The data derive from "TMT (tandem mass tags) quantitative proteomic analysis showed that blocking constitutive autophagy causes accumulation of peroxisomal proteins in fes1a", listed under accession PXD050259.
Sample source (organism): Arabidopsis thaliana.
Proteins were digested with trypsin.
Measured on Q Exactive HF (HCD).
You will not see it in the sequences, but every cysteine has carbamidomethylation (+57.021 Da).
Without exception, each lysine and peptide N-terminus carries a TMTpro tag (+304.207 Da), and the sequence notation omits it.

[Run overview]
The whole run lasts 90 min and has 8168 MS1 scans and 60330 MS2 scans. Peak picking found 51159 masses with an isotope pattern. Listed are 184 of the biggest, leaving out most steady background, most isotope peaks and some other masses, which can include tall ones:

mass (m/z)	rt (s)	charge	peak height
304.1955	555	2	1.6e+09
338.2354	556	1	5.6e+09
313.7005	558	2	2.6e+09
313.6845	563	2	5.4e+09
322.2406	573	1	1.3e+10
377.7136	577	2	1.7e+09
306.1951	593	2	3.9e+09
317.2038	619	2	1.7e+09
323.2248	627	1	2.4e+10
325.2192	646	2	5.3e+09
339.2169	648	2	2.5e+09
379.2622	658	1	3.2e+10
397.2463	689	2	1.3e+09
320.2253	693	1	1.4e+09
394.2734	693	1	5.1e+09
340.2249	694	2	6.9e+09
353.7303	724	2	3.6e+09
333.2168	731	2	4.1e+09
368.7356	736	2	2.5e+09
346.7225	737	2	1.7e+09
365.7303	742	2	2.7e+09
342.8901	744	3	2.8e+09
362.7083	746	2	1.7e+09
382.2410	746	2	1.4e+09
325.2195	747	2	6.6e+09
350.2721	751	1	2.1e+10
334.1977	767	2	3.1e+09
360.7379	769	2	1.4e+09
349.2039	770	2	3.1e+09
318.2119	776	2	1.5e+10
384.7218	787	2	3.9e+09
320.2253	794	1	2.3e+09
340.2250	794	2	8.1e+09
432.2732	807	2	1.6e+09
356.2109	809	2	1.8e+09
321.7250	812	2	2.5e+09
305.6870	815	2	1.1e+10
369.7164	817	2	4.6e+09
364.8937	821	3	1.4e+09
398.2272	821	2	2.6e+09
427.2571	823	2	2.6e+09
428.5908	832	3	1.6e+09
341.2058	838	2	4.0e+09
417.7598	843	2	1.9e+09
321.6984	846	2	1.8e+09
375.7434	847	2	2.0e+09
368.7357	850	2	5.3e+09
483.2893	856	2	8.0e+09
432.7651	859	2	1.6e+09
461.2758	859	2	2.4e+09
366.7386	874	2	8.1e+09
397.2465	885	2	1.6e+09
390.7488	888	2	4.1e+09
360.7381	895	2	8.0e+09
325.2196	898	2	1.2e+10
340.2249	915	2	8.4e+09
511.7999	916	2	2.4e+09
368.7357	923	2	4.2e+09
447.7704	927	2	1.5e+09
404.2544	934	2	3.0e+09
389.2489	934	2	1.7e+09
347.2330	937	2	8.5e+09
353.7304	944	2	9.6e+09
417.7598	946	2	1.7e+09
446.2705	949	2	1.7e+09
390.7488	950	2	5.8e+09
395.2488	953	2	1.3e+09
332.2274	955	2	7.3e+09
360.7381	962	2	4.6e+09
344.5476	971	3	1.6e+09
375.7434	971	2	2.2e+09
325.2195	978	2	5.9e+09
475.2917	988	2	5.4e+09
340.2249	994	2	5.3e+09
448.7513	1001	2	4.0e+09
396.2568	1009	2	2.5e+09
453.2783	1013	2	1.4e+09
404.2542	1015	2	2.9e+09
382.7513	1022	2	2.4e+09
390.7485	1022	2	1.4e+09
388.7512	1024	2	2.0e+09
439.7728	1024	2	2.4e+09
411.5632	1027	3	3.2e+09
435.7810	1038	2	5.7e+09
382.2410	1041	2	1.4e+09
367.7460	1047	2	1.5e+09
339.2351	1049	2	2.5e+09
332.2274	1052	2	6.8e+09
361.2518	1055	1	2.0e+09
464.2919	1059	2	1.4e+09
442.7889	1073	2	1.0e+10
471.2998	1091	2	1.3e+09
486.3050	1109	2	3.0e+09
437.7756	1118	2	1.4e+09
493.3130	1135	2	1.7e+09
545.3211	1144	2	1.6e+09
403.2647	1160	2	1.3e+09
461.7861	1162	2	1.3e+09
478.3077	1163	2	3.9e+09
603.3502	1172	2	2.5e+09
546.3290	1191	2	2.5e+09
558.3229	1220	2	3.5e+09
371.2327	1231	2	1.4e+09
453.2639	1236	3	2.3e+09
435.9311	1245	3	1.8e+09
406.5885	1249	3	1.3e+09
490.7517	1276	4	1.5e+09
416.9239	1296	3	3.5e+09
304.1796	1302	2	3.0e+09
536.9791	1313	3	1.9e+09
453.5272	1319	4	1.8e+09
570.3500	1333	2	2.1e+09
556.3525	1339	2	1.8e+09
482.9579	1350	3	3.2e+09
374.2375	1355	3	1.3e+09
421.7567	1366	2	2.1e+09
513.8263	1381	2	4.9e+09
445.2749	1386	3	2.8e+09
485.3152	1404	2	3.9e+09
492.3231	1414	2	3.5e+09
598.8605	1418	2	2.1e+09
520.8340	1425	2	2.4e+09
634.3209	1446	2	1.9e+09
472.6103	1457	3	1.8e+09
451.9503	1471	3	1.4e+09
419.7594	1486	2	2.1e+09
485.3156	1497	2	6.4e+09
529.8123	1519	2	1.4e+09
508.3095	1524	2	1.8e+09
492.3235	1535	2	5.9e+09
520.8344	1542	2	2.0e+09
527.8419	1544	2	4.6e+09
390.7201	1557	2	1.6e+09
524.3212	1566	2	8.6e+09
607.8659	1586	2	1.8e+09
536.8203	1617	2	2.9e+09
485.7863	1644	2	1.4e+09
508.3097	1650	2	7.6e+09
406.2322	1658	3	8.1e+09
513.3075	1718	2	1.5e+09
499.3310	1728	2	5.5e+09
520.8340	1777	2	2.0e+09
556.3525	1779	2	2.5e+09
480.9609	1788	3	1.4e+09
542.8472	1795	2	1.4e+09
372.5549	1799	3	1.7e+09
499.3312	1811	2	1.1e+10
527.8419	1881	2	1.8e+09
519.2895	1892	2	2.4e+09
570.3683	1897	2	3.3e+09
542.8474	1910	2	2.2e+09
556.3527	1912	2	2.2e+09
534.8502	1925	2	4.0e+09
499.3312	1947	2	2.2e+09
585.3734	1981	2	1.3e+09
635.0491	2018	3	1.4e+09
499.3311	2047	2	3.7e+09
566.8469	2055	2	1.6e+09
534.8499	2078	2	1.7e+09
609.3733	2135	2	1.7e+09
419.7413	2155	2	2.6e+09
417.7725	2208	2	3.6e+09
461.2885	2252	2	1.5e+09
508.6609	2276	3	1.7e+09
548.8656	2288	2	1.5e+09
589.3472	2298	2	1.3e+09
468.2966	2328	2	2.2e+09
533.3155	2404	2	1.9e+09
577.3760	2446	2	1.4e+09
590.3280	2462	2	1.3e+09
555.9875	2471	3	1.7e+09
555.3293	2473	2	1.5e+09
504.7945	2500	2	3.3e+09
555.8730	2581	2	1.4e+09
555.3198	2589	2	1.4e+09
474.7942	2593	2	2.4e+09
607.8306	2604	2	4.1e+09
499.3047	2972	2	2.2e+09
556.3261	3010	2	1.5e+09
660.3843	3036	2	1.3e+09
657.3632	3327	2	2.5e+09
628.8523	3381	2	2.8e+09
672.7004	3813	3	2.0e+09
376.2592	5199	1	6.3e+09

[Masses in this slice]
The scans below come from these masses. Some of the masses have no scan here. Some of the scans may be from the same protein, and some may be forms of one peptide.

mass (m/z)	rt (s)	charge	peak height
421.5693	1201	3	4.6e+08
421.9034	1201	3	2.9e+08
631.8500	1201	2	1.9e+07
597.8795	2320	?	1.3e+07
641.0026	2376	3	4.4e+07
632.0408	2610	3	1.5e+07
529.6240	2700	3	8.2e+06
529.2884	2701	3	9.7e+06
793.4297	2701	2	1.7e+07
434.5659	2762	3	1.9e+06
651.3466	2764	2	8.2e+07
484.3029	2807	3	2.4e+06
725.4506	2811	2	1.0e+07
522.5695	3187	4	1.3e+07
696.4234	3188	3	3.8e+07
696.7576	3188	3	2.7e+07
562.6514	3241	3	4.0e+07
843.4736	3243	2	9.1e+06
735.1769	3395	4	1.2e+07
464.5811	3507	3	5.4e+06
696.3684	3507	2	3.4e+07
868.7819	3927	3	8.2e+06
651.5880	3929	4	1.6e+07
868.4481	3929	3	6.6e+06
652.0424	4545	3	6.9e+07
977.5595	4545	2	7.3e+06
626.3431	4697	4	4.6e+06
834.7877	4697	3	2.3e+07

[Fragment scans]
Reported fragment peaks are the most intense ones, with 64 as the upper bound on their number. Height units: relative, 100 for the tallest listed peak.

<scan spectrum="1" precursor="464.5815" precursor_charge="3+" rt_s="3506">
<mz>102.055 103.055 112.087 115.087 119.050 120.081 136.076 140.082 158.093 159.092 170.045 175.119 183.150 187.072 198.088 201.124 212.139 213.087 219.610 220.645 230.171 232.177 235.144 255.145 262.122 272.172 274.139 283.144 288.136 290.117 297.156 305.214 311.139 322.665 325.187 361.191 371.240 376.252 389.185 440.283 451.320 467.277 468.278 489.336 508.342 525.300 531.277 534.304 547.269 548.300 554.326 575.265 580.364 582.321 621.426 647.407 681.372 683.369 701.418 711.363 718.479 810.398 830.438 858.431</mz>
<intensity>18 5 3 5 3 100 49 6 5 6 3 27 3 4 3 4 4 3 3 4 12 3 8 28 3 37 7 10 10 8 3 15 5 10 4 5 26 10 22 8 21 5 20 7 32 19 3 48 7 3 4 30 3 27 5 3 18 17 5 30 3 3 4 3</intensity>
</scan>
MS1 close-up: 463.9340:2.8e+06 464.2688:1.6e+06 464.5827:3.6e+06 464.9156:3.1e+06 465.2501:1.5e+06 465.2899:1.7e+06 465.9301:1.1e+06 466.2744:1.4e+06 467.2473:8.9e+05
Possible peptides:
* YGGEFYVPR	0.99
Peaks accounted for: immonium E (102.055) | immonium R-NH3 (112.087) | immonium F (120.081) | immonium Y (136.076) | y1-NH3 (158.093) | y1 (175.119) | internal GE (187.072) | y2-NH3 (255.145) | y2 (272.172) | internal FY-CO (283.144) | tag ion (305.214) | internal FY (311.139) | y3 (371.240) | a1 (440.283) | b1 (468.278) | b2 (525.300) | y4 (534.304) | a3 (554.326) | b3 (582.321) | y5 (681.372) | a4 (683.369) | b4 (711.363) | a5 (830.438) | b5 (858.431)

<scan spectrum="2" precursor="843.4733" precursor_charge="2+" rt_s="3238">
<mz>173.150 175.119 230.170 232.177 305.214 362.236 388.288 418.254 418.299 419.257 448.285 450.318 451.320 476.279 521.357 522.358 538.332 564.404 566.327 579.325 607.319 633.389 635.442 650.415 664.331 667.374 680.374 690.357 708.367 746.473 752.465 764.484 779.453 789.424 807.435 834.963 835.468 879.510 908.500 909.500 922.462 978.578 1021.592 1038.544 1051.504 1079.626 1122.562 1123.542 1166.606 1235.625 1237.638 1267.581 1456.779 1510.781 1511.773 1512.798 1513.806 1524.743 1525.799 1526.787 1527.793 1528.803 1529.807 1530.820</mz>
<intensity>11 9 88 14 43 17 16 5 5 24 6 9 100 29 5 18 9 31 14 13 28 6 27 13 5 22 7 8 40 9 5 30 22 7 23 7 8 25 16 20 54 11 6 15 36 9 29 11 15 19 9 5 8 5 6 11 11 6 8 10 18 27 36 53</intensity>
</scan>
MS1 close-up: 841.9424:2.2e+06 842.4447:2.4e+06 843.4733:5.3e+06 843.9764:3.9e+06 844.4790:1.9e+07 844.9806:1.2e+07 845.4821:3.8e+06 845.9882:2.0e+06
Possible peptides:
* GNMTVDEALK	0.99
Peaks accounted for: tag ion (305.214) | b1 (362.236) | a2 (448.285) | y1 (451.320) | b2 (476.279) | y2 (564.404) | a3 (579.325) | b3 (607.319) | y3 (635.442) | a4 (680.374) | b4-H2O (690.357) | b4 (708.367) | y4-H2O (746.473) | y4 (764.484) | b5-H2O (789.424) | b5 (807.435) | p-NH3++ (834.963) | p-NH3++ 13C (835.468) | y5 (879.510) | b6 (922.462) | y6 (978.578) | b7 (1051.504) | y7 (1079.626) | b9 (1235.625)

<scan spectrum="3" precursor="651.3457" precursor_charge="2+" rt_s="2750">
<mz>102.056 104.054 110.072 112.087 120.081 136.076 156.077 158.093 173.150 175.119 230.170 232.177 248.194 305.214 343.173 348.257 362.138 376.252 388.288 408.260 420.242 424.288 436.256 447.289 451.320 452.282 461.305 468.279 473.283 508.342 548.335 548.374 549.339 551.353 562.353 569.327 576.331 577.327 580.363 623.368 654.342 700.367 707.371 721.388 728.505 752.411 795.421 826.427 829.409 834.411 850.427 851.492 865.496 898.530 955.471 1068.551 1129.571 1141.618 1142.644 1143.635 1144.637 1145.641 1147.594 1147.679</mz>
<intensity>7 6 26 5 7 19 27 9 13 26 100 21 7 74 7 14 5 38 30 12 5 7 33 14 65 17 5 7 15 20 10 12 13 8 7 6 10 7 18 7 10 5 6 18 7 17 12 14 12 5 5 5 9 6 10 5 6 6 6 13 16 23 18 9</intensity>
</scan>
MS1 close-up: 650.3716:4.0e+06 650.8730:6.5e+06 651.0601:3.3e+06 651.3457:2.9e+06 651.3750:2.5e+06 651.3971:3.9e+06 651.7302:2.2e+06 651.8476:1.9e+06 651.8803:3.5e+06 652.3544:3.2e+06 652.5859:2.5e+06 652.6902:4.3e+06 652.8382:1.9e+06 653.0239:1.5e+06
Possible peptides:
* YTMEINAR	0.90
Peaks accounted for: immonium E (102.056) | immonium M (104.054) | immonium R-NH3 (112.087) | immonium Y (136.076) | y1-NH3 (158.093) | y1 (175.119) | tag ion (305.214) | y3-NH3 (343.173) | b1 (468.279) | y4 (473.283) | b2 (569.327) | b3 (700.367) | b4 (829.409) | y7 (834.411)

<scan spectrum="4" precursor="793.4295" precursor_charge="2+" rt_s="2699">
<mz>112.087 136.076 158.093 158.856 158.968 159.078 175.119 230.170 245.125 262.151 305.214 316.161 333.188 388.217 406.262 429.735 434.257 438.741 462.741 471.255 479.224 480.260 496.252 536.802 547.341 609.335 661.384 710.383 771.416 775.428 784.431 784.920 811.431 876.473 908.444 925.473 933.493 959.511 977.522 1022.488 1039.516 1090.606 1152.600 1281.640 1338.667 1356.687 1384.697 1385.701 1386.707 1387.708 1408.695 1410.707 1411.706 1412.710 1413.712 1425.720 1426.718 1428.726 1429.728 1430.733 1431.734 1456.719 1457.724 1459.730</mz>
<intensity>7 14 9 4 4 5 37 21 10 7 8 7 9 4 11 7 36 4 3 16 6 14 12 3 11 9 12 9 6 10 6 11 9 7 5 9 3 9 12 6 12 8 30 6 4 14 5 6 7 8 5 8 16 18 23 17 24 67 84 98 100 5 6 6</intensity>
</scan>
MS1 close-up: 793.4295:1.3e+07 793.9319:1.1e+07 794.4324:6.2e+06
Possible peptides:
* ELNNTTLYASR	0.99
Peaks accounted for: immonium R-NH3 (112.087) | immonium Y (136.076) | y1-NH3 (158.093) | y1 (175.119) | y2-NH3 (245.125) | y2 (262.151) | tag ion (305.214) | y3-NH3 (316.161) | y3 (333.188) | a1 (406.262) | b1 (434.257) | y4-NH3 (479.224) | y4 (496.252) | b2 (547.341) | y5 (609.335) | b3 (661.384) | y6 (710.383) | b4 (775.428) | p-H2O++ (784.431) | p-NH3++ (784.920) | y7 (811.431) | b5 (876.473) | y8-NH3 (908.444) | y8 (925.473) | b6-H2O (959.511) | b6 (977.522) | y9-NH3 (1022.488) | y9 (1039.516) | b7 (1090.606) | y10 (1152.600)

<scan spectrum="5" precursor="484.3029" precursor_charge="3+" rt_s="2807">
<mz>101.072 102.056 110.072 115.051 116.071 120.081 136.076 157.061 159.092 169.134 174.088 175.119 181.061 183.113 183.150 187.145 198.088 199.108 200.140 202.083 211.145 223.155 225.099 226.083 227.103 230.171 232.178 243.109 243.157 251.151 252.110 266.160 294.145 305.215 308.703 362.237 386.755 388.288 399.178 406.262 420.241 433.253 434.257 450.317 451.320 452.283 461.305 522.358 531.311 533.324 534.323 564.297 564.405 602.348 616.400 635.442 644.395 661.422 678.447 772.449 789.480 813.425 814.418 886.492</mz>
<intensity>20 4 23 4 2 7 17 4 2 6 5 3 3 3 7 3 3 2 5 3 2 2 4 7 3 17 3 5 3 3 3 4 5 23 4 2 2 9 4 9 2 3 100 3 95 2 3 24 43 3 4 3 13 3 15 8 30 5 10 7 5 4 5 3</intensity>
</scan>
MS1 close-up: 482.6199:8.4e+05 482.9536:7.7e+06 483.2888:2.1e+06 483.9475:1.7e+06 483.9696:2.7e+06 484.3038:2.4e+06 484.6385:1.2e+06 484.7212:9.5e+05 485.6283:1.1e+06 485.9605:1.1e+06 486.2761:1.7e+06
Possible peptides:
* EPIQNIK selected as M+1	0.99
Peaks accounted for: immonium Q (101.072) | immonium E (102.056) | internal PI-CO (183.150) | internal PI (211.145) | internal QN (243.109) | tag ion (305.215) | a1 (406.262) | b1 (434.257) | y1 (451.320) | b2 (531.311) | y2 (564.405) | a3 (616.400) | b3 (644.395) | y3-NH3 (661.422) | y3 (678.447) | b4 (772.449) | y4-NH3 (789.480) | b5 (886.492)

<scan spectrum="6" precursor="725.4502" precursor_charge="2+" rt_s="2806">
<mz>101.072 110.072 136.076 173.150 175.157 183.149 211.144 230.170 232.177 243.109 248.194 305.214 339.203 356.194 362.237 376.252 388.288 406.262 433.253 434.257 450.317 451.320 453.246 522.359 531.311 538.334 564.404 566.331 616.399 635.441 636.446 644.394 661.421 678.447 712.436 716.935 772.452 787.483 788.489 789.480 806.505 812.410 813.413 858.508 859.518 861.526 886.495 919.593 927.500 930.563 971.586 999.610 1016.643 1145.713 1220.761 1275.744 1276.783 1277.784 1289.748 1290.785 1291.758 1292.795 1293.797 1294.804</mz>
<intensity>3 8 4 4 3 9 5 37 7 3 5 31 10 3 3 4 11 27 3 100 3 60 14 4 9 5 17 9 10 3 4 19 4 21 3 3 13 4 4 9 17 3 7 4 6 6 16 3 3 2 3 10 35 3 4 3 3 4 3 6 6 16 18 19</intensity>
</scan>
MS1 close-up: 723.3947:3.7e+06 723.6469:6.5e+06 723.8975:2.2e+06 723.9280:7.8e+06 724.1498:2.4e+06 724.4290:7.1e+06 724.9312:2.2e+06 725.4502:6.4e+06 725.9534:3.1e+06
Possible peptides:
* EPIQNIK	0.99
Peaks accounted for: immonium Q (101.072) | internal PI-CO (183.149) | internal PI (211.144) | internal QN (243.109) | tag ion (305.214) | internal PIQ (339.203) | internal IQN (356.194) | a1 (406.262) | b1 (434.257) | y1 (451.320) | internal PIQN (453.246) | b2 (531.311) | y2 (564.404) | internal PIQNI (566.331) | a3 (616.399) | b3 (644.394) | y3-NH3 (661.421) | y3 (678.447) | p-NH3++ (716.935) | b4 (772.452) | y4-NH3 (789.480) | y4 (806.505) | b5 (886.495) | y5 (919.593) | y6-NH3 (999.610) | y6 (1016.643)

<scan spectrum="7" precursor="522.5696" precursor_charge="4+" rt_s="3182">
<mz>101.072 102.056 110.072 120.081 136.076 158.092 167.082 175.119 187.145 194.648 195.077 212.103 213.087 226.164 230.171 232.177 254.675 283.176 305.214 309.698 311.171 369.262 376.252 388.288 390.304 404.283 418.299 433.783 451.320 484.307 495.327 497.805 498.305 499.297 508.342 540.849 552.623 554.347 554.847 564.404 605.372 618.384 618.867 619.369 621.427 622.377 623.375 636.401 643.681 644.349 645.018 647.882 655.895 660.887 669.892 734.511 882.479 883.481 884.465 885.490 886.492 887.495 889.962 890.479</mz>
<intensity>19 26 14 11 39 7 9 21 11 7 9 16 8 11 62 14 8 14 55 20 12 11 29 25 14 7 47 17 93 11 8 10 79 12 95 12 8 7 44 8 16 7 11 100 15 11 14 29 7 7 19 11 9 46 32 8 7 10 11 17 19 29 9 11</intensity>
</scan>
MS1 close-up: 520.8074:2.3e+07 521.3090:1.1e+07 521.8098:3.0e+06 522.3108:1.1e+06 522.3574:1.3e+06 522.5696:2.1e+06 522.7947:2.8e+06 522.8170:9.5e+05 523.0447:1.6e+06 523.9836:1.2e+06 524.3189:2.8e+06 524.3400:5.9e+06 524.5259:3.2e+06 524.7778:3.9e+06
Possible peptides:
* KEELETLQGK	0.99
Peaks accounted for: immonium Q (101.072) | immonium E (102.056) | y1++ (226.164) | y2++ (254.675) | tag ion (305.214) | b1++ (369.262) | b2++ (433.783) | y1 (451.320) | b3++ (498.305) | y2 (508.342) | b4++ (554.847) | b5++ (619.369) | y3 (636.401) | b6-H2O++ (660.887) | b6++ (669.892)

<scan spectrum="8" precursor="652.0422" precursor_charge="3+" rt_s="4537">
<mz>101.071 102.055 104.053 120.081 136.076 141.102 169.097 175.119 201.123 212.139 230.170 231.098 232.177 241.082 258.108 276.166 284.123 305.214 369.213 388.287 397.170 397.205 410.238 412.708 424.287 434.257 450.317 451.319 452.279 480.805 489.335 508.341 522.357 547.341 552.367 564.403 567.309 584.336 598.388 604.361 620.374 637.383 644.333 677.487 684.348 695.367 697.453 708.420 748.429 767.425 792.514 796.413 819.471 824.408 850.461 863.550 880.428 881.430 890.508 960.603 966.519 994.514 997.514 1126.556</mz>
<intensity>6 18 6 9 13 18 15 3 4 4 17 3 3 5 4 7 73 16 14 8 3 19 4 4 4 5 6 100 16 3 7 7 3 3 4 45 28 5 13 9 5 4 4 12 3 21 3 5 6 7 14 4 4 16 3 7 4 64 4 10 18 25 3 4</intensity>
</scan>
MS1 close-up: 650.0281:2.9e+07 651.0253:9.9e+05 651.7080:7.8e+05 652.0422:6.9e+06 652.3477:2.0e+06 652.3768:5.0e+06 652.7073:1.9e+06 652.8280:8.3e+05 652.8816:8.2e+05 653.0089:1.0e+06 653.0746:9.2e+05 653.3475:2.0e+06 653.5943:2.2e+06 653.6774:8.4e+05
Possible peptides:
* FDQEGLPADLIK	0.99
Peaks accounted for: immonium Q (101.071) | immonium E (102.055) | immonium F (120.081) | internal PA-CO (141.102) | internal PA (169.097) | internal QE (258.108) | internal PAD (284.123) | tag ion (305.214) | internal EGLP (397.205) | a1 (424.287) | y1 (451.319) | b1 (452.279) | y6++ (480.805) | y2 (564.403) | b2 (567.309) | y3 (677.487) | b3 (695.367) | y4 (792.514) | a4 (796.413) | b4 (824.408) | y5 (863.550) | b5 (881.430) | y6 (960.603) | a6 (966.519) | b6 (994.514)

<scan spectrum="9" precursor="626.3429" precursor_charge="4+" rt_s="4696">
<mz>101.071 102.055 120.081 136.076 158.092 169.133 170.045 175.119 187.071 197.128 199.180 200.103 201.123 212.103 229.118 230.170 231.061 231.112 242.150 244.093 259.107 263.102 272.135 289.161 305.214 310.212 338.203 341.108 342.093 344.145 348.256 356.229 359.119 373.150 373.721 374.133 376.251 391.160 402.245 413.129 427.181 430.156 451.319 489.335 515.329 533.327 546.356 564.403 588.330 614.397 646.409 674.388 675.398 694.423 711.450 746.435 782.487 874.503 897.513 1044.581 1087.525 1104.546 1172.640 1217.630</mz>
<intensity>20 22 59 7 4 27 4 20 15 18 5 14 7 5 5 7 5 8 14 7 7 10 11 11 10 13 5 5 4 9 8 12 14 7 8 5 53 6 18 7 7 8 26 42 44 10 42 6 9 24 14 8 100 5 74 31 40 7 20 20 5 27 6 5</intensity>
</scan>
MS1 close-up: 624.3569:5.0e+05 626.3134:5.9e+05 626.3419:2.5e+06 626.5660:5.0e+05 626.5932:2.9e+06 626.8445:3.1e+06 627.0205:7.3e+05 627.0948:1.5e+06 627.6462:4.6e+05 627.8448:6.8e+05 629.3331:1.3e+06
Possible peptides:
* ALGEAQDDILQFDAPVLINR	0.99
Peaks accounted for: immonium Q (101.071) | immonium E (102.055) | immonium F (120.081) | y1-NH3 (158.092) | internal PV-CO (169.133) | y1 (175.119) | internal GE (187.071) | internal PV (197.128) | internal AQ (200.103) | internal DI-CO (201.123) | internal DI (229.118) | internal DD (231.061) | internal LQ (242.150) | internal QD (244.093) | internal FD (263.102) | y2-NH3 (272.135) | y2 (289.161) | tag ion (305.214) | internal PVL (310.212) | internal DDI (344.145) | a1 (348.256) | y6++ (356.229) | internal QDD (359.119) | b1 (376.251) | internal QFD (391.160) | y3 (402.245) | internal AQDD (430.156) | b2 (489.335) | y4 (515.329) | b3 (546.356) | y5 (614.397) | b4 (675.398) | y6-NH3 (694.423) | y6 (711.450) | b5 (746.435) | y7 (782.487) | y8 (897.513) | y9 (1044.581) | b8-NH3 (1087.525) | b8 (1104.546) | y10 (1172.640) | b9 (1217.630)

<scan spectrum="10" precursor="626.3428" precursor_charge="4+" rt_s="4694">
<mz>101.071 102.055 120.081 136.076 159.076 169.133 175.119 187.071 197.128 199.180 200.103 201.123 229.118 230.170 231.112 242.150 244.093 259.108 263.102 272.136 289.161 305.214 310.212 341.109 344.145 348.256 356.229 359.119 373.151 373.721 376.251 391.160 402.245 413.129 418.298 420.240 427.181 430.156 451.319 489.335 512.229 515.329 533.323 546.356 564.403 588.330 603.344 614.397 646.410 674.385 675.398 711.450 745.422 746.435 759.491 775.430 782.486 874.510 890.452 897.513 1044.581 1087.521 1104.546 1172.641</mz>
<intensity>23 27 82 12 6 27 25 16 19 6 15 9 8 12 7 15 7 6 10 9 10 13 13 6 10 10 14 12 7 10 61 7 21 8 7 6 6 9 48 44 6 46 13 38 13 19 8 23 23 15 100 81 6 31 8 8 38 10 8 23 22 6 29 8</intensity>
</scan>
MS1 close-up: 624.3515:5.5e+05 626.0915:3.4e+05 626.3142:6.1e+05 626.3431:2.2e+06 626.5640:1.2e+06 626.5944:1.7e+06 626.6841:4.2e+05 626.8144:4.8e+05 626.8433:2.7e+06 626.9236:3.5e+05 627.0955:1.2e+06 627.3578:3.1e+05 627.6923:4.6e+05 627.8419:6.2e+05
The same precursor as scan 9 and at about the same time. Shared peaks include scan 9's y4, y5, y6, y6++, y7, y8, y9 and y10.
Possible peptides:
* ALGEAQDDILQFDAPVLINR	0.99
Peaks accounted for: immonium Q (101.071) | immonium E (102.055) | immonium F (120.081) | internal GE-CO (159.076) | internal PV-CO (169.133) | y1 (175.119) | internal GE (187.071) | internal PV (197.128) | internal AQ (200.103) | internal DI-CO (201.123) | internal DI (229.118) | internal LQ (242.150) | internal QD (244.093) | internal FD (263.102) | y2-NH3 (272.136) | y2 (289.161) | tag ion (305.214) | internal PVL (310.212) | internal DDI (344.145) | a1 (348.256) | y6++ (356.229) | internal QDD (359.119) | b1 (376.251) | internal QFD (391.160) | y3 (402.245) | internal AQDD (430.156) | b2 (489.335) | y4 (515.329) | b3 (546.356) | y5 (614.397) | b4 (675.398) | y6 (711.450) | b5 (746.435) | y7 (782.486) | y8 (897.513) | y9 (1044.581) | b8-NH3 (1087.521) | b8 (1104.546) | y10 (1172.641)
Looks chimeric with: DLILSADTAASDLIR, 3+, precursor 626.69. Ions: b2 (533.323) | y5 (603.344) | b3 (646.410) | y6 (674.385) | y7 (745.422) | b4 (759.491)

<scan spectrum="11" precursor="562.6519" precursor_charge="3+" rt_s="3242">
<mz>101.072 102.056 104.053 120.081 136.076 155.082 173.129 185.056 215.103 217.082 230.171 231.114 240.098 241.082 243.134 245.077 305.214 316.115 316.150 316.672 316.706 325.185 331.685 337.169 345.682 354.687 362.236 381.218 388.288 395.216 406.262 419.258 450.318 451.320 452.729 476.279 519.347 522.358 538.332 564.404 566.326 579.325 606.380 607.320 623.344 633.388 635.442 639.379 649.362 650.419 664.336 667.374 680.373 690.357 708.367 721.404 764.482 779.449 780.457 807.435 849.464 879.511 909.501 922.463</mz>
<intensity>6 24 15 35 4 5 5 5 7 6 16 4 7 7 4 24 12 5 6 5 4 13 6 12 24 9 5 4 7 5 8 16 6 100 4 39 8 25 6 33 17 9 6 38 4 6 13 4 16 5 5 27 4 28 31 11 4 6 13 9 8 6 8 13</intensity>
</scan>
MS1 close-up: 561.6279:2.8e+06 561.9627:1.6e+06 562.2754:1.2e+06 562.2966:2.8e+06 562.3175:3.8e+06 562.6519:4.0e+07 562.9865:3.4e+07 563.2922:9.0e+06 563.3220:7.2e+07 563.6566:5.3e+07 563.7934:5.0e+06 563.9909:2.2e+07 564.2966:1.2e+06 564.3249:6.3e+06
The same neutral mass as scan 2, in a different charge state and at about the same time. The peaks in common include scan 2's b4, b5, b6, y1, y2, y3, y4 and y5.
Possible peptides:
* GNMTVDEALK	0.99
Peaks accounted for: immonium E (102.056) | immonium M (104.053) | internal VD (215.103) | internal DE-CO (217.082) | internal DE (245.077) | tag ion (305.214) | internal DEA (316.115) | internal TVD (316.150) | b1 (362.236) | y1 (451.320) | b2 (476.279) | y2 (564.404) | a3 (579.325) | b3 (607.320) | y3 (635.442) | a4 (680.373) | b4-H2O (690.357) | b4 (708.367) | y4 (764.482) | b5 (807.435) | y5 (879.511) | b6 (922.463)

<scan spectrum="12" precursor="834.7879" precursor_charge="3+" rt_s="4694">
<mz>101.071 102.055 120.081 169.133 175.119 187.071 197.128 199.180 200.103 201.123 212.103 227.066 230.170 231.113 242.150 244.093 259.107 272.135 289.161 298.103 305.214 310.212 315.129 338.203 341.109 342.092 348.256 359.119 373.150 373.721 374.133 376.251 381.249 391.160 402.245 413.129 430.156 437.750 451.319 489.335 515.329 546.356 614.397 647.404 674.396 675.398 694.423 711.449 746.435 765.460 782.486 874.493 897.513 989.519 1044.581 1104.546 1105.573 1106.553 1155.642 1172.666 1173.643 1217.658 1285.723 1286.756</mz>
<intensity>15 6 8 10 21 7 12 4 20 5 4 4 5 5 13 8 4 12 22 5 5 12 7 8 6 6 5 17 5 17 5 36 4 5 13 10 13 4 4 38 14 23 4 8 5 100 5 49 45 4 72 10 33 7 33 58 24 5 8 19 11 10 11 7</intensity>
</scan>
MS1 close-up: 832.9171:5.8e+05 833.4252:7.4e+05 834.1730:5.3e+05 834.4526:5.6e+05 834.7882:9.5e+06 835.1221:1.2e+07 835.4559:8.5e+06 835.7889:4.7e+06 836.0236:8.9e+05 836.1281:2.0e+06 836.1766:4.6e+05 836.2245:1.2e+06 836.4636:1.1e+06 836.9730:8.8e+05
Same neutral mass as scan 10, in a different charge state and at about the same time. Recurring here: scan 10's y2, y3, y4, y5, y6, y7, y8 and y9.
Possible peptides:
* ALGEAQDDILQFDAPVLINR	0.99
Peaks accounted for: immonium Q (101.071) | immonium E (102.055) | immonium F (120.081) | internal PV-CO (169.133) | y1 (175.119) | internal GE (187.071) | internal PV (197.128) | internal AQ (200.103) | internal LQ (242.150) | internal QD (244.093) | y2-NH3 (272.135) | y2 (289.161) | tag ion (305.214) | internal PVL (310.212) | internal AQD (315.129) | a1 (348.256) | internal QDD (359.119) | b1 (376.251) | internal APVL (381.249) | internal QFD (391.160) | y3 (402.245) | internal AQDD (430.156) | b2 (489.335) | y4 (515.329) | b3 (546.356) | y5 (614.397) | a4 (647.404) | b4 (675.398) | y6-NH3 (694.423) | y6 (711.449) | b5 (746.435) | y7-NH3 (765.460) | y7 (782.486) | b6 (874.493) | y8 (897.513) | b7 (989.519) | y9 (1044.581) | b8 (1104.546) | y11 (1285.723)

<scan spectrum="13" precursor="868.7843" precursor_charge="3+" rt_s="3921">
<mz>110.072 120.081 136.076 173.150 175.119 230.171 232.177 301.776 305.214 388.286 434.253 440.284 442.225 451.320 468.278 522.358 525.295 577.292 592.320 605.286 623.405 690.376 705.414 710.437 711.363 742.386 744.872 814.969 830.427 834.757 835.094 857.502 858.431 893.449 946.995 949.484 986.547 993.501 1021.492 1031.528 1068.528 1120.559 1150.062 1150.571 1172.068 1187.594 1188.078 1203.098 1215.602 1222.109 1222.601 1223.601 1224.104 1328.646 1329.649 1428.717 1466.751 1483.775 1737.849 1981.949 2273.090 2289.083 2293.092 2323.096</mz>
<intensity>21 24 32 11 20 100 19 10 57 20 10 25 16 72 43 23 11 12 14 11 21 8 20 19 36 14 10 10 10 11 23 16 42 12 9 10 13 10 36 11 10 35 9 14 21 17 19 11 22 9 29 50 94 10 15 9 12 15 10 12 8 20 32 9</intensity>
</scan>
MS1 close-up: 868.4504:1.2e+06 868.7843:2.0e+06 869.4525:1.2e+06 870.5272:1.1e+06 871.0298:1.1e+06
Possible peptides:
* YGGEFYVPRDEEFSTAK selected as M+1	0.99
Peaks accounted for: immonium F (120.081) | immonium Y (136.076) | tag ion (305.214) | a1 (440.284) | y1 (451.320) | b1 (468.278) | y2 (522.358) | b2 (525.295) | y3 (623.405) | y4 (710.437) | b4 (711.363) | y10++ (742.386) | b10++ (744.872) | y5 (857.502) | b5 (858.431) | y13++ (946.995) | y6 (986.547) | a6 (993.501) | b6 (1021.492) | y16++ (1068.528) | b7 (1120.559) | y10-NH3 (1466.751) | y10 (1483.775)

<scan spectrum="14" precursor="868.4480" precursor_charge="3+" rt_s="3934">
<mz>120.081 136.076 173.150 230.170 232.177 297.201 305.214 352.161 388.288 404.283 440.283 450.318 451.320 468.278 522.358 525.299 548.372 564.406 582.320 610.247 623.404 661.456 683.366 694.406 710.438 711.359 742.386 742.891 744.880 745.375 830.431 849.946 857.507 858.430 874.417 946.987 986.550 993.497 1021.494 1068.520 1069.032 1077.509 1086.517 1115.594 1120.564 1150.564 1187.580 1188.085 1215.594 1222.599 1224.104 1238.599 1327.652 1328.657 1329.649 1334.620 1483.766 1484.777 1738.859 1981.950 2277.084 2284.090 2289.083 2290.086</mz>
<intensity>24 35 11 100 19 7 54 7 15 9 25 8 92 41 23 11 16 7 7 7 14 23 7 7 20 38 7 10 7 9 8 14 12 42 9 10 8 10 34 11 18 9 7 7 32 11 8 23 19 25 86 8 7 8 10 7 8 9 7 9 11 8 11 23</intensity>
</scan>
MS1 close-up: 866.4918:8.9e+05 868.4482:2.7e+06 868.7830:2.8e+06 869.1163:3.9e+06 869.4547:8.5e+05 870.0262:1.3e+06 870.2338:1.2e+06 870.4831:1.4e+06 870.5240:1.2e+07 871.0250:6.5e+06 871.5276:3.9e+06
Against scan 1, the neutral mass is about 1211.60 Da heavier. The peaks in common include scan 1's b1, b2, b3, b4 and b5. Shifted by that mass: that scan's y2 to 1483.766 (y10 here).
Possible peptides:
* YGGEFYVPRDEEFSTAK	0.99
Peaks accounted for: immonium F (120.081) | immonium Y (136.076) | tag ion (305.214) | a1 (440.283) | y1 (451.320) | b1 (468.278) | y2 (522.358) | b2 (525.299) | b3 (582.320) | y3 (623.404) | a4 (683.366) | y4 (710.438) | b4 (711.359) | y10++ (742.386) | y10++ 13C (742.891) | b10++ (744.880) | a5 (830.431) | y5 (857.507) | b5 (858.430) | y13++ (946.987) | y6 (986.550) | a6 (993.497) | b6 (1021.494) | y16++ (1068.520) | y7 (1115.594) | b7 (1120.564) | y10 (1483.766) | y10 13C (1484.777)

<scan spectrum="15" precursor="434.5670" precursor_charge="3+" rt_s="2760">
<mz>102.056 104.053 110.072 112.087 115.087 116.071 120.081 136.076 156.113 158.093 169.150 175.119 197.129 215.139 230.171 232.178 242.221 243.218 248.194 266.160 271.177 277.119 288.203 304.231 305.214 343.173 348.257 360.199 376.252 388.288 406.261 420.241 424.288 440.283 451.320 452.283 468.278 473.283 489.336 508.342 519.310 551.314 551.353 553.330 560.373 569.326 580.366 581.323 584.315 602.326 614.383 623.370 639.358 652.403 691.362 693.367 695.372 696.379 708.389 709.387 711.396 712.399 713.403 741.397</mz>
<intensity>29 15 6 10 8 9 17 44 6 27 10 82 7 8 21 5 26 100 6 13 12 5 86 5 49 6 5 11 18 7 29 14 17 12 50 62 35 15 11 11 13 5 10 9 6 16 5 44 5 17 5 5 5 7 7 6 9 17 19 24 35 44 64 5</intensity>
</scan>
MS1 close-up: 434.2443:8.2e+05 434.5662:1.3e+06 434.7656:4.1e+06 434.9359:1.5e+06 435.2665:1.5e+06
The same neutral mass as scan 3, at another charge and at about the same time. Recurring here: that scan's b1, b2, y1 and y4.
Possible peptides:
* YTMEINAR	0.99
Peaks accounted for: immonium E (102.056) | immonium M (104.053) | immonium R-NH3 (112.087) | immonium Y (136.076) | y1-NH3 (158.093) | y1 (175.119) | tag ion (305.214) | y3-NH3 (343.173) | y3 (360.199) | a1 (440.283) | b1 (468.278) | y4 (473.283) | b2-H2O (551.314) | b2 (569.326) | y5-H2O (584.315) | y5 (602.326)

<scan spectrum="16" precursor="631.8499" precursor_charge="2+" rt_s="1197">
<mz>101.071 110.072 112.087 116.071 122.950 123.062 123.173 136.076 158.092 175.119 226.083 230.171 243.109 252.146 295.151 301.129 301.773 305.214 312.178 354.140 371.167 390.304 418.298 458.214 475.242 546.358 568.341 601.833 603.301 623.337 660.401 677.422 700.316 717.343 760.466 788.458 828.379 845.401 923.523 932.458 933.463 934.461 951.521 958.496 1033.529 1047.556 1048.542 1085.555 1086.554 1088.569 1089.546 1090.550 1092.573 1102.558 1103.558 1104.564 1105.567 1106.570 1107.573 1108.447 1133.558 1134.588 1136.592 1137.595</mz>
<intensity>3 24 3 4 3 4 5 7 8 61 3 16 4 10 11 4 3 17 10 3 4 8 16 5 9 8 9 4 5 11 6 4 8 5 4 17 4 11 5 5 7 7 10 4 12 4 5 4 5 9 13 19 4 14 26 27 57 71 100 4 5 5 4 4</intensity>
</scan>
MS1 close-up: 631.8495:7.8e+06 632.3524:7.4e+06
Possible peptides:
* IQNQYHR	0.99
Peaks accounted for: immonium Q (101.071) | immonium H (110.072) | immonium R-NH3 (112.087) | immonium Y (136.076) | y1-NH3 (158.092) | y1 (175.119) | y2-NH3 (295.151) | tag ion (305.214) | y2 (312.178) | internal QNQ (371.167) | a1 (390.304) | b1 (418.298) | y3-NH3 (458.214) | y3 (475.242) | b2 (546.358) | y4 (603.301) | p-NH3++ (623.337) | b3 (660.401) | y5-NH3 (700.316) | y5 (717.343) | a4 (760.466) | b4 (788.458) | y6-NH3 (828.379) | y6 (845.401) | a5 (923.523) | b5 (951.521)

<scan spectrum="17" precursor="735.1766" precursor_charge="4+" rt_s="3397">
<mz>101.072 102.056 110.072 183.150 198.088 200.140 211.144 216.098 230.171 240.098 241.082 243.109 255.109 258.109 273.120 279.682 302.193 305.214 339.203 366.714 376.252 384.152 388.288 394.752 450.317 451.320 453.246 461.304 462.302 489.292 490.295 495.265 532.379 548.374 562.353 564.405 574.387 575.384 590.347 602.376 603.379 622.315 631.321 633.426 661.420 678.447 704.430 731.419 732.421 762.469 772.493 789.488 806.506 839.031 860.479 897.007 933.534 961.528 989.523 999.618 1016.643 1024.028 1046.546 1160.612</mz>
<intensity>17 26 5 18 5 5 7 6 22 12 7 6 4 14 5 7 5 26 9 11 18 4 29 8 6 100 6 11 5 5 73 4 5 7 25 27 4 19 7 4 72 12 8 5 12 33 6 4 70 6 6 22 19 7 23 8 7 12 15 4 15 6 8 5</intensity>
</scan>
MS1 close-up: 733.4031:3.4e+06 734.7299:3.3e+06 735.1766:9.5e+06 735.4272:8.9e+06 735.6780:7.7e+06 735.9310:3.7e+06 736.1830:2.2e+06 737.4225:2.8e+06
Compared with scan 6, this peptide measures about 1487.79 Da heavier. The peaks in common include scan 6's y1, y2, y3, y4 and y6.
Possible peptides:
* ANIEQEGNTVKEPIQNIK	0.99
Peaks accounted for: immonium Q (101.072) | immonium E (102.056) | internal PI-CO (183.150) | internal NT-H2O (198.088) | internal PI (211.144) | internal NT (216.098) | internal EQ-H2O (240.098) | internal QN (243.109) | internal GNT-H2O (255.109) | internal EQ (258.109) | internal GNT (273.120) | tag ion (305.214) | internal PIQ (339.203) | b1 (376.252) | y1 (451.320) | internal PIQN (453.246) | a2 (462.302) | b2 (490.295) | internal VK (532.379) | internal KE (562.353) | y2 (564.405) | a3 (575.384) | b3 (603.379) | internal TVK (633.426) | y3-NH3 (661.420) | y3 (678.447) | a4 (704.430) | b4 (732.421) | internal TVKE (762.469) | internal KEPI (772.493) | y4 (806.506) | y9++ (839.031) | b5 (860.479) | b11++ (897.007) | b12++ (961.528) | b6 (989.523) | y6-NH3 (999.618) | y6 (1016.643) | b7 (1046.546)

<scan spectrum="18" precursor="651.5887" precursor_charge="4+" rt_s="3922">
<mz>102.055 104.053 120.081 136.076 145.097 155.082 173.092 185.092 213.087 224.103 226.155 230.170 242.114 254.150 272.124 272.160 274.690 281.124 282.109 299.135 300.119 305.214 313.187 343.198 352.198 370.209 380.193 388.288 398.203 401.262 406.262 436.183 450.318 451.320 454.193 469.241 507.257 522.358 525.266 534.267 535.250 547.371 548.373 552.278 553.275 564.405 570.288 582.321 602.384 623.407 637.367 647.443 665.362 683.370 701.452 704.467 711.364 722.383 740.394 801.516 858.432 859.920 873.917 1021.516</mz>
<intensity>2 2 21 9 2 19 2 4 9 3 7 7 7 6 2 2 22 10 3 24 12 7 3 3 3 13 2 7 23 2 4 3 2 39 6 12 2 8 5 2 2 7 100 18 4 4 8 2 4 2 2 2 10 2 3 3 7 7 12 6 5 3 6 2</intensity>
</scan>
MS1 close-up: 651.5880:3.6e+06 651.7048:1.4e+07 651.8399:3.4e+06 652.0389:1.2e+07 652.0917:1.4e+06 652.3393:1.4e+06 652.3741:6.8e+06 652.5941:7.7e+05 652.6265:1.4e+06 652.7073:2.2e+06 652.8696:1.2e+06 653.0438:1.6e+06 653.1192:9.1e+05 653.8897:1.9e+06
Same neutral mass as scan 14, in a different charge state and at about the same time. Shared peaks include scan 14's b3, b4, b5, y1, y2 and y3.
Possible peptides:
* YGGEFYVPRDEEFSTAK	0.90
Peaks accounted for: immonium E (102.055) | immonium F (120.081) | immonium Y (136.076) | tag ion (305.214) | y1 (451.320) | y2 (522.358) | b3 (582.321) | y3 (623.407) | a4 (683.370) | b4 (711.364) | b5 (858.432) | b12++ (873.917)

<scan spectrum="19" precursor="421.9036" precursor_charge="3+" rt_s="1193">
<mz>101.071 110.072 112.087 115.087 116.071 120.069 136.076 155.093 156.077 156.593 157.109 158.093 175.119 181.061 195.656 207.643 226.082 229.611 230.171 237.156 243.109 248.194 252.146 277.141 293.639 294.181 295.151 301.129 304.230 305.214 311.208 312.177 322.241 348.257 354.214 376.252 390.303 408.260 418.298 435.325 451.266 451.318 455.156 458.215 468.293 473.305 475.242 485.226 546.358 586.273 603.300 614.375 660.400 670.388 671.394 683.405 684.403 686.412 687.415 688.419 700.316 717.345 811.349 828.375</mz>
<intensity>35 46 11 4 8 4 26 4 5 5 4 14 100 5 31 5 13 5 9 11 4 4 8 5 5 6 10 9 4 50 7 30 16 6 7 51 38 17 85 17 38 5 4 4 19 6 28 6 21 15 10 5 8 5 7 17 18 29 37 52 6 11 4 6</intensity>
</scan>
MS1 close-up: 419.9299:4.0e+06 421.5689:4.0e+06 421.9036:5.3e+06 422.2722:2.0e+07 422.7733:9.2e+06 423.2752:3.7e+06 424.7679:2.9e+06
Possible peptides:
* IQNQYHR selected as M+1	0.99
Peaks accounted for: immonium Q (101.071) | immonium H (110.072) | immonium R-NH3 (112.087) | immonium Y (136.076) | y2++ (156.593) | y1-H2O (157.109) | y1-NH3 (158.093) | y1 (175.119) | y3-NH3++ (229.611) | internal QN (243.109) | y4-NH3++ (293.639) | y2-NH3 (295.151) | internal YH (301.129) | tag ion (305.214) | y2 (312.177) | a1 (390.303) | b1 (418.298) | y3-NH3 (458.215) | y3 (475.242) | b2 (546.358) | y4-NH3 (586.273) | y4 (603.300) | b3 (660.400) | y5-NH3 (700.316) | y5 (717.345) | y6-NH3 (828.375)

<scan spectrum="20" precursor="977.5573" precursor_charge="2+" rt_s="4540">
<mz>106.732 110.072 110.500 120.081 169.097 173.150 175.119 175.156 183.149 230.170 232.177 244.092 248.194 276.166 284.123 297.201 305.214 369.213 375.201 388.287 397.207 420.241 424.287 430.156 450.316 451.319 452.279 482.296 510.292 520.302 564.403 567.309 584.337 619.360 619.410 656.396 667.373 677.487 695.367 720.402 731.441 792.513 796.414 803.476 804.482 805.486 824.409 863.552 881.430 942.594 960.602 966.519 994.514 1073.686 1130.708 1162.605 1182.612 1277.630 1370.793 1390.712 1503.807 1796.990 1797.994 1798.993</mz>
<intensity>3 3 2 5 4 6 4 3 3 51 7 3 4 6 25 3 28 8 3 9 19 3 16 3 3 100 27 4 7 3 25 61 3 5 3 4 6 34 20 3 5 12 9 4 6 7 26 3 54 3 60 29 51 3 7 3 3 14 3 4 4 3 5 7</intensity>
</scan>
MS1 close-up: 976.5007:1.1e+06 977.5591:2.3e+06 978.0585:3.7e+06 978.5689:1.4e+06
The same neutral mass as scan 8, in a different charge state and at about the same time. Recurring here: scan 8's b5, b6, y1, y2, y3, y4, y5 and y6.
Possible peptides:
* FDQEGLPADLIK	0.99
Peaks accounted for: immonium F (120.081) | internal PA (169.097) | internal DQ (244.092) | internal PAD (284.123) | tag ion (305.214) | internal EGLP (397.207) | a1 (424.287) | internal DQEG (430.156) | y1 (451.319) | b1 (452.279) | internal PADLI (510.292) | y2 (564.403) | b2 (567.309) | a3 (667.373) | y3 (677.487) | b3 (695.367) | y4 (792.513) | a4 (796.414) | b4 (824.409) | y5 (863.552) | b5 (881.430) | y6-H2O (942.594) | y6 (960.602) | a6 (966.519) | b6 (994.514) | y7 (1073.686) | y8 (1130.708) | b8 (1162.605) | b9 (1277.630) | y10-NH3 (1370.793) | b10 (1390.712) | b11 (1503.807)

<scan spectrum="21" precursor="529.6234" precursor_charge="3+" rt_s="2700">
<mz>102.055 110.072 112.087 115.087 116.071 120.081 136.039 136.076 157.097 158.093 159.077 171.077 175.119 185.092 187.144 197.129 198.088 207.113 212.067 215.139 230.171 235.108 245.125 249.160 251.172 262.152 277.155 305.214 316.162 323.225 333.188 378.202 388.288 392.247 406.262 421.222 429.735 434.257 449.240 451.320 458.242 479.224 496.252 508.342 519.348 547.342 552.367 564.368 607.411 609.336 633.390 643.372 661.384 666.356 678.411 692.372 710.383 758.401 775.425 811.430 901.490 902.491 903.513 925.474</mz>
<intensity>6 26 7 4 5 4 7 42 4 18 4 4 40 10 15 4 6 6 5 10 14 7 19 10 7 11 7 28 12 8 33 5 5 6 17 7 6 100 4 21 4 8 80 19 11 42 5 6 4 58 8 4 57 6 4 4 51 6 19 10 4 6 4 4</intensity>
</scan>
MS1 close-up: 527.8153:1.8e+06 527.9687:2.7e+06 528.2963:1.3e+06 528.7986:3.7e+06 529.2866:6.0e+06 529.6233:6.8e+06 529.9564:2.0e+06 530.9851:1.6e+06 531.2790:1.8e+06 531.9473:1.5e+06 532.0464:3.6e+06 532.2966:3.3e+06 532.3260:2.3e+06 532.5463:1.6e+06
Possible peptides:
* ELNNTTLYASR selected as M+1	0.99
Peaks accounted for: immonium E (102.055) | immonium R-NH3 (112.087) | immonium Y (136.076) | y1-NH3 (158.093) | internal AS (159.077) | y1 (175.119) | internal TL-CO (187.144) | internal TL-H2O (197.129) | internal YA-CO (207.113) | internal TL (215.139) | internal YA (235.108) | y2-NH3 (245.125) | internal LY-CO (249.160) | y2 (262.152) | internal LY (277.155) | tag ion (305.214) | y3-NH3 (316.162) | y3 (333.188) | internal TLY (378.202) | a1 (406.262) | b1 (434.257) | internal TLYA (449.240) | y4-NH3 (479.224) | y4 (496.252) | a2 (519.348) | b2 (547.342) | y5 (609.336) | a3 (633.390) | b3-H2O (643.372) | b3 (661.384) | y6-H2O (692.372) | y6 (710.383) | b4-NH3 (758.401) | b4 (775.425) | y7 (811.430) | y8 (925.474)

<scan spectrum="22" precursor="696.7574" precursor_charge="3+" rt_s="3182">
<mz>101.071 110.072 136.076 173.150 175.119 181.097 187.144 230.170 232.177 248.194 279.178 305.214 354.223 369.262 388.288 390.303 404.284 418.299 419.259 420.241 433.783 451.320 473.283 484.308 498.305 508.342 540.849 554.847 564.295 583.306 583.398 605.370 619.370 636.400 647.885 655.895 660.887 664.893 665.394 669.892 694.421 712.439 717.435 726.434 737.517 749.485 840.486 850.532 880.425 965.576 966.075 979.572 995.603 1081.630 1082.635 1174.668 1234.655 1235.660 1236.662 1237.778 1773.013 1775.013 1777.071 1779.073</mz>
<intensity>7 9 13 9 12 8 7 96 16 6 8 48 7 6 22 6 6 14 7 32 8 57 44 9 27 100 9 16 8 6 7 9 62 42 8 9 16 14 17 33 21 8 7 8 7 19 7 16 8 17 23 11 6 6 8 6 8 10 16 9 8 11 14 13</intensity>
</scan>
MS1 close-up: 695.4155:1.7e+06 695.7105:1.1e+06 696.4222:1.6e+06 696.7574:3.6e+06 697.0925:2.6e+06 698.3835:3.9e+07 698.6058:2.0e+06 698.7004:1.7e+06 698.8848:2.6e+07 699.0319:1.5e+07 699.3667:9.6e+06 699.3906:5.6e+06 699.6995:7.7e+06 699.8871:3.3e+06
Possible peptides:
* KEELETLQGK selected as M+1	0.99
Peaks accounted for: immonium Q (101.071) | tag ion (305.214) | b1++ (369.262) | b2++ (433.783) | y1 (451.320) | b3++ (498.305) | y2 (508.342) | b4++ (554.847) | b5++ (619.370) | y3 (636.400) | b6-H2O++ (660.887) | b6++ (669.892) | b7-H2O++ (717.435) | b7++ (726.434) | b1 (737.517) | y4 (749.485) | y5 (850.532) | y6 (979.572) | b3 (995.603)

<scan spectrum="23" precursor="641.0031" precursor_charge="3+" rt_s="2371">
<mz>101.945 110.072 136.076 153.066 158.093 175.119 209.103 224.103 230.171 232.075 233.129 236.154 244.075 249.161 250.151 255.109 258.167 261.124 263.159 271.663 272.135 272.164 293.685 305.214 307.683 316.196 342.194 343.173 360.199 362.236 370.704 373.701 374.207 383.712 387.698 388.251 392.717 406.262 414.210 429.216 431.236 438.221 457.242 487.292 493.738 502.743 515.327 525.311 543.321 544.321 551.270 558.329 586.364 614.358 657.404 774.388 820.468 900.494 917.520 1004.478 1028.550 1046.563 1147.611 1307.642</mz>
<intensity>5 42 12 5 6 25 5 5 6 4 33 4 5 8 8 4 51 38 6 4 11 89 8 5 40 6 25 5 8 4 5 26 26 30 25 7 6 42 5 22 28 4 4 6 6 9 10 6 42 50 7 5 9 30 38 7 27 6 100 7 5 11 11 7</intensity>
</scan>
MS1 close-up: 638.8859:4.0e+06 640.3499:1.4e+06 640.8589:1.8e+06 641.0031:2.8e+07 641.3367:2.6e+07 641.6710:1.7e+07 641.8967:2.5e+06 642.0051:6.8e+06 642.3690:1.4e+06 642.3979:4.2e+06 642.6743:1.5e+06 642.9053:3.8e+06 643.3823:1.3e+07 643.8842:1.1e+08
Possible peptides:
* THACTEPYIIAANR	0.99
Peaks accounted for: immonium H (110.072) | immonium Y (136.076) | y1-NH3 (158.093) | y1 (175.119) | internal HA (209.103) | internal AC (232.075) | internal PY-CO (233.129) | internal PY (261.124) | b2-H2O++ (263.159) | y2-NH3 (272.135) | b2++ (272.164) | tag ion (305.214) | b3++ (307.683) | y3-NH3 (343.173) | y3 (360.199) | internal PYI (374.207) | b4++ (387.698) | b1 (406.262) | y4-NH3 (414.210) | b5-H2O++ (429.216) | y4 (431.236) | b5++ (438.221) | internal PYII (487.292) | b6-H2O++ (493.738) | b6++ (502.743) | a2 (515.327) | b2-H2O (525.311) | b2 (543.321) | y5 (544.321) | b7++ (551.270) | internal PYIIA (558.329) | a3 (586.364) | b3 (614.358) | y6 (657.404) | b4 (774.388) | y7 (820.468) | y8-NH3 (900.494) | y8 (917.520) | b6 (1004.478) | y9-H2O (1028.550) | y9 (1046.563) | y10 (1147.611) | y11 (1307.642)

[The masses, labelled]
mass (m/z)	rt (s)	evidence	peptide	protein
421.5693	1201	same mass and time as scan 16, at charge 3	IQNQYHR	LOX2
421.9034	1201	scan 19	IQNQYHR selected as M+1	LOX2
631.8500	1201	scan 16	IQNQYHR	LOX2
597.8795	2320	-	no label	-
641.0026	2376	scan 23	THACTEPYIIAANR	LOX2
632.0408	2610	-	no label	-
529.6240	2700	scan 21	ELNNTTLYASR selected as M+1	LOX2
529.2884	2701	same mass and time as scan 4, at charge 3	ELNNTTLYASR	LOX2
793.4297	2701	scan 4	ELNNTTLYASR	LOX2
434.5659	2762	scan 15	YTMEINAR	LOX2
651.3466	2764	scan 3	YTMEINAR	LOX2
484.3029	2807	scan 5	EPIQNIK selected as M+1	LOX2
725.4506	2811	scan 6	EPIQNIK	LOX2
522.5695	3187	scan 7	KEELETLQGK	LOX2
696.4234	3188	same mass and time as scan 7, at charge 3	KEELETLQGK	LOX2
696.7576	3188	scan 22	KEELETLQGK selected as M+1	LOX2
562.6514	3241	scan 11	GNMTVDEALK	LOX2
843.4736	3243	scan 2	GNMTVDEALK	LOX2
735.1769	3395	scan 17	ANIEQEGNTVKEPIQNIK	LOX2
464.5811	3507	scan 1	YGGEFYVPR	LOX2
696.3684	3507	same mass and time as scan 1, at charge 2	YGGEFYVPR	LOX2
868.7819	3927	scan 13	YGGEFYVPRDEEFSTAK selected as M+1	LOX2
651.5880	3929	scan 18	YGGEFYVPRDEEFSTAK	LOX2
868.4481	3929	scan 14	YGGEFYVPRDEEFSTAK	LOX2
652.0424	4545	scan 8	FDQEGLPADLIK	LOX2
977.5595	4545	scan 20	FDQEGLPADLIK	LOX2
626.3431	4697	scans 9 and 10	ALGEAQDDILQFDAPVLINR	LOX2
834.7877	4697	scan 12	ALGEAQDDILQFDAPVLINR	LOX2

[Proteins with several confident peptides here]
- Scans 1, 2, 3, 4, 5, 6, 7, 8, 9, 10, 11, 12, 13, 14, 15, 16, 17, 18, 19, 20, 21, 22 and 23: 12 peptides of Lipoxygenase 2, chloroplastic (LOX2, P38418). These scans cover residues 57-74, 155-161, 217-226, 291-307, 370-389, 448-457, 479-489, 558-571, 589-596 and 632-643 of its 896 residues.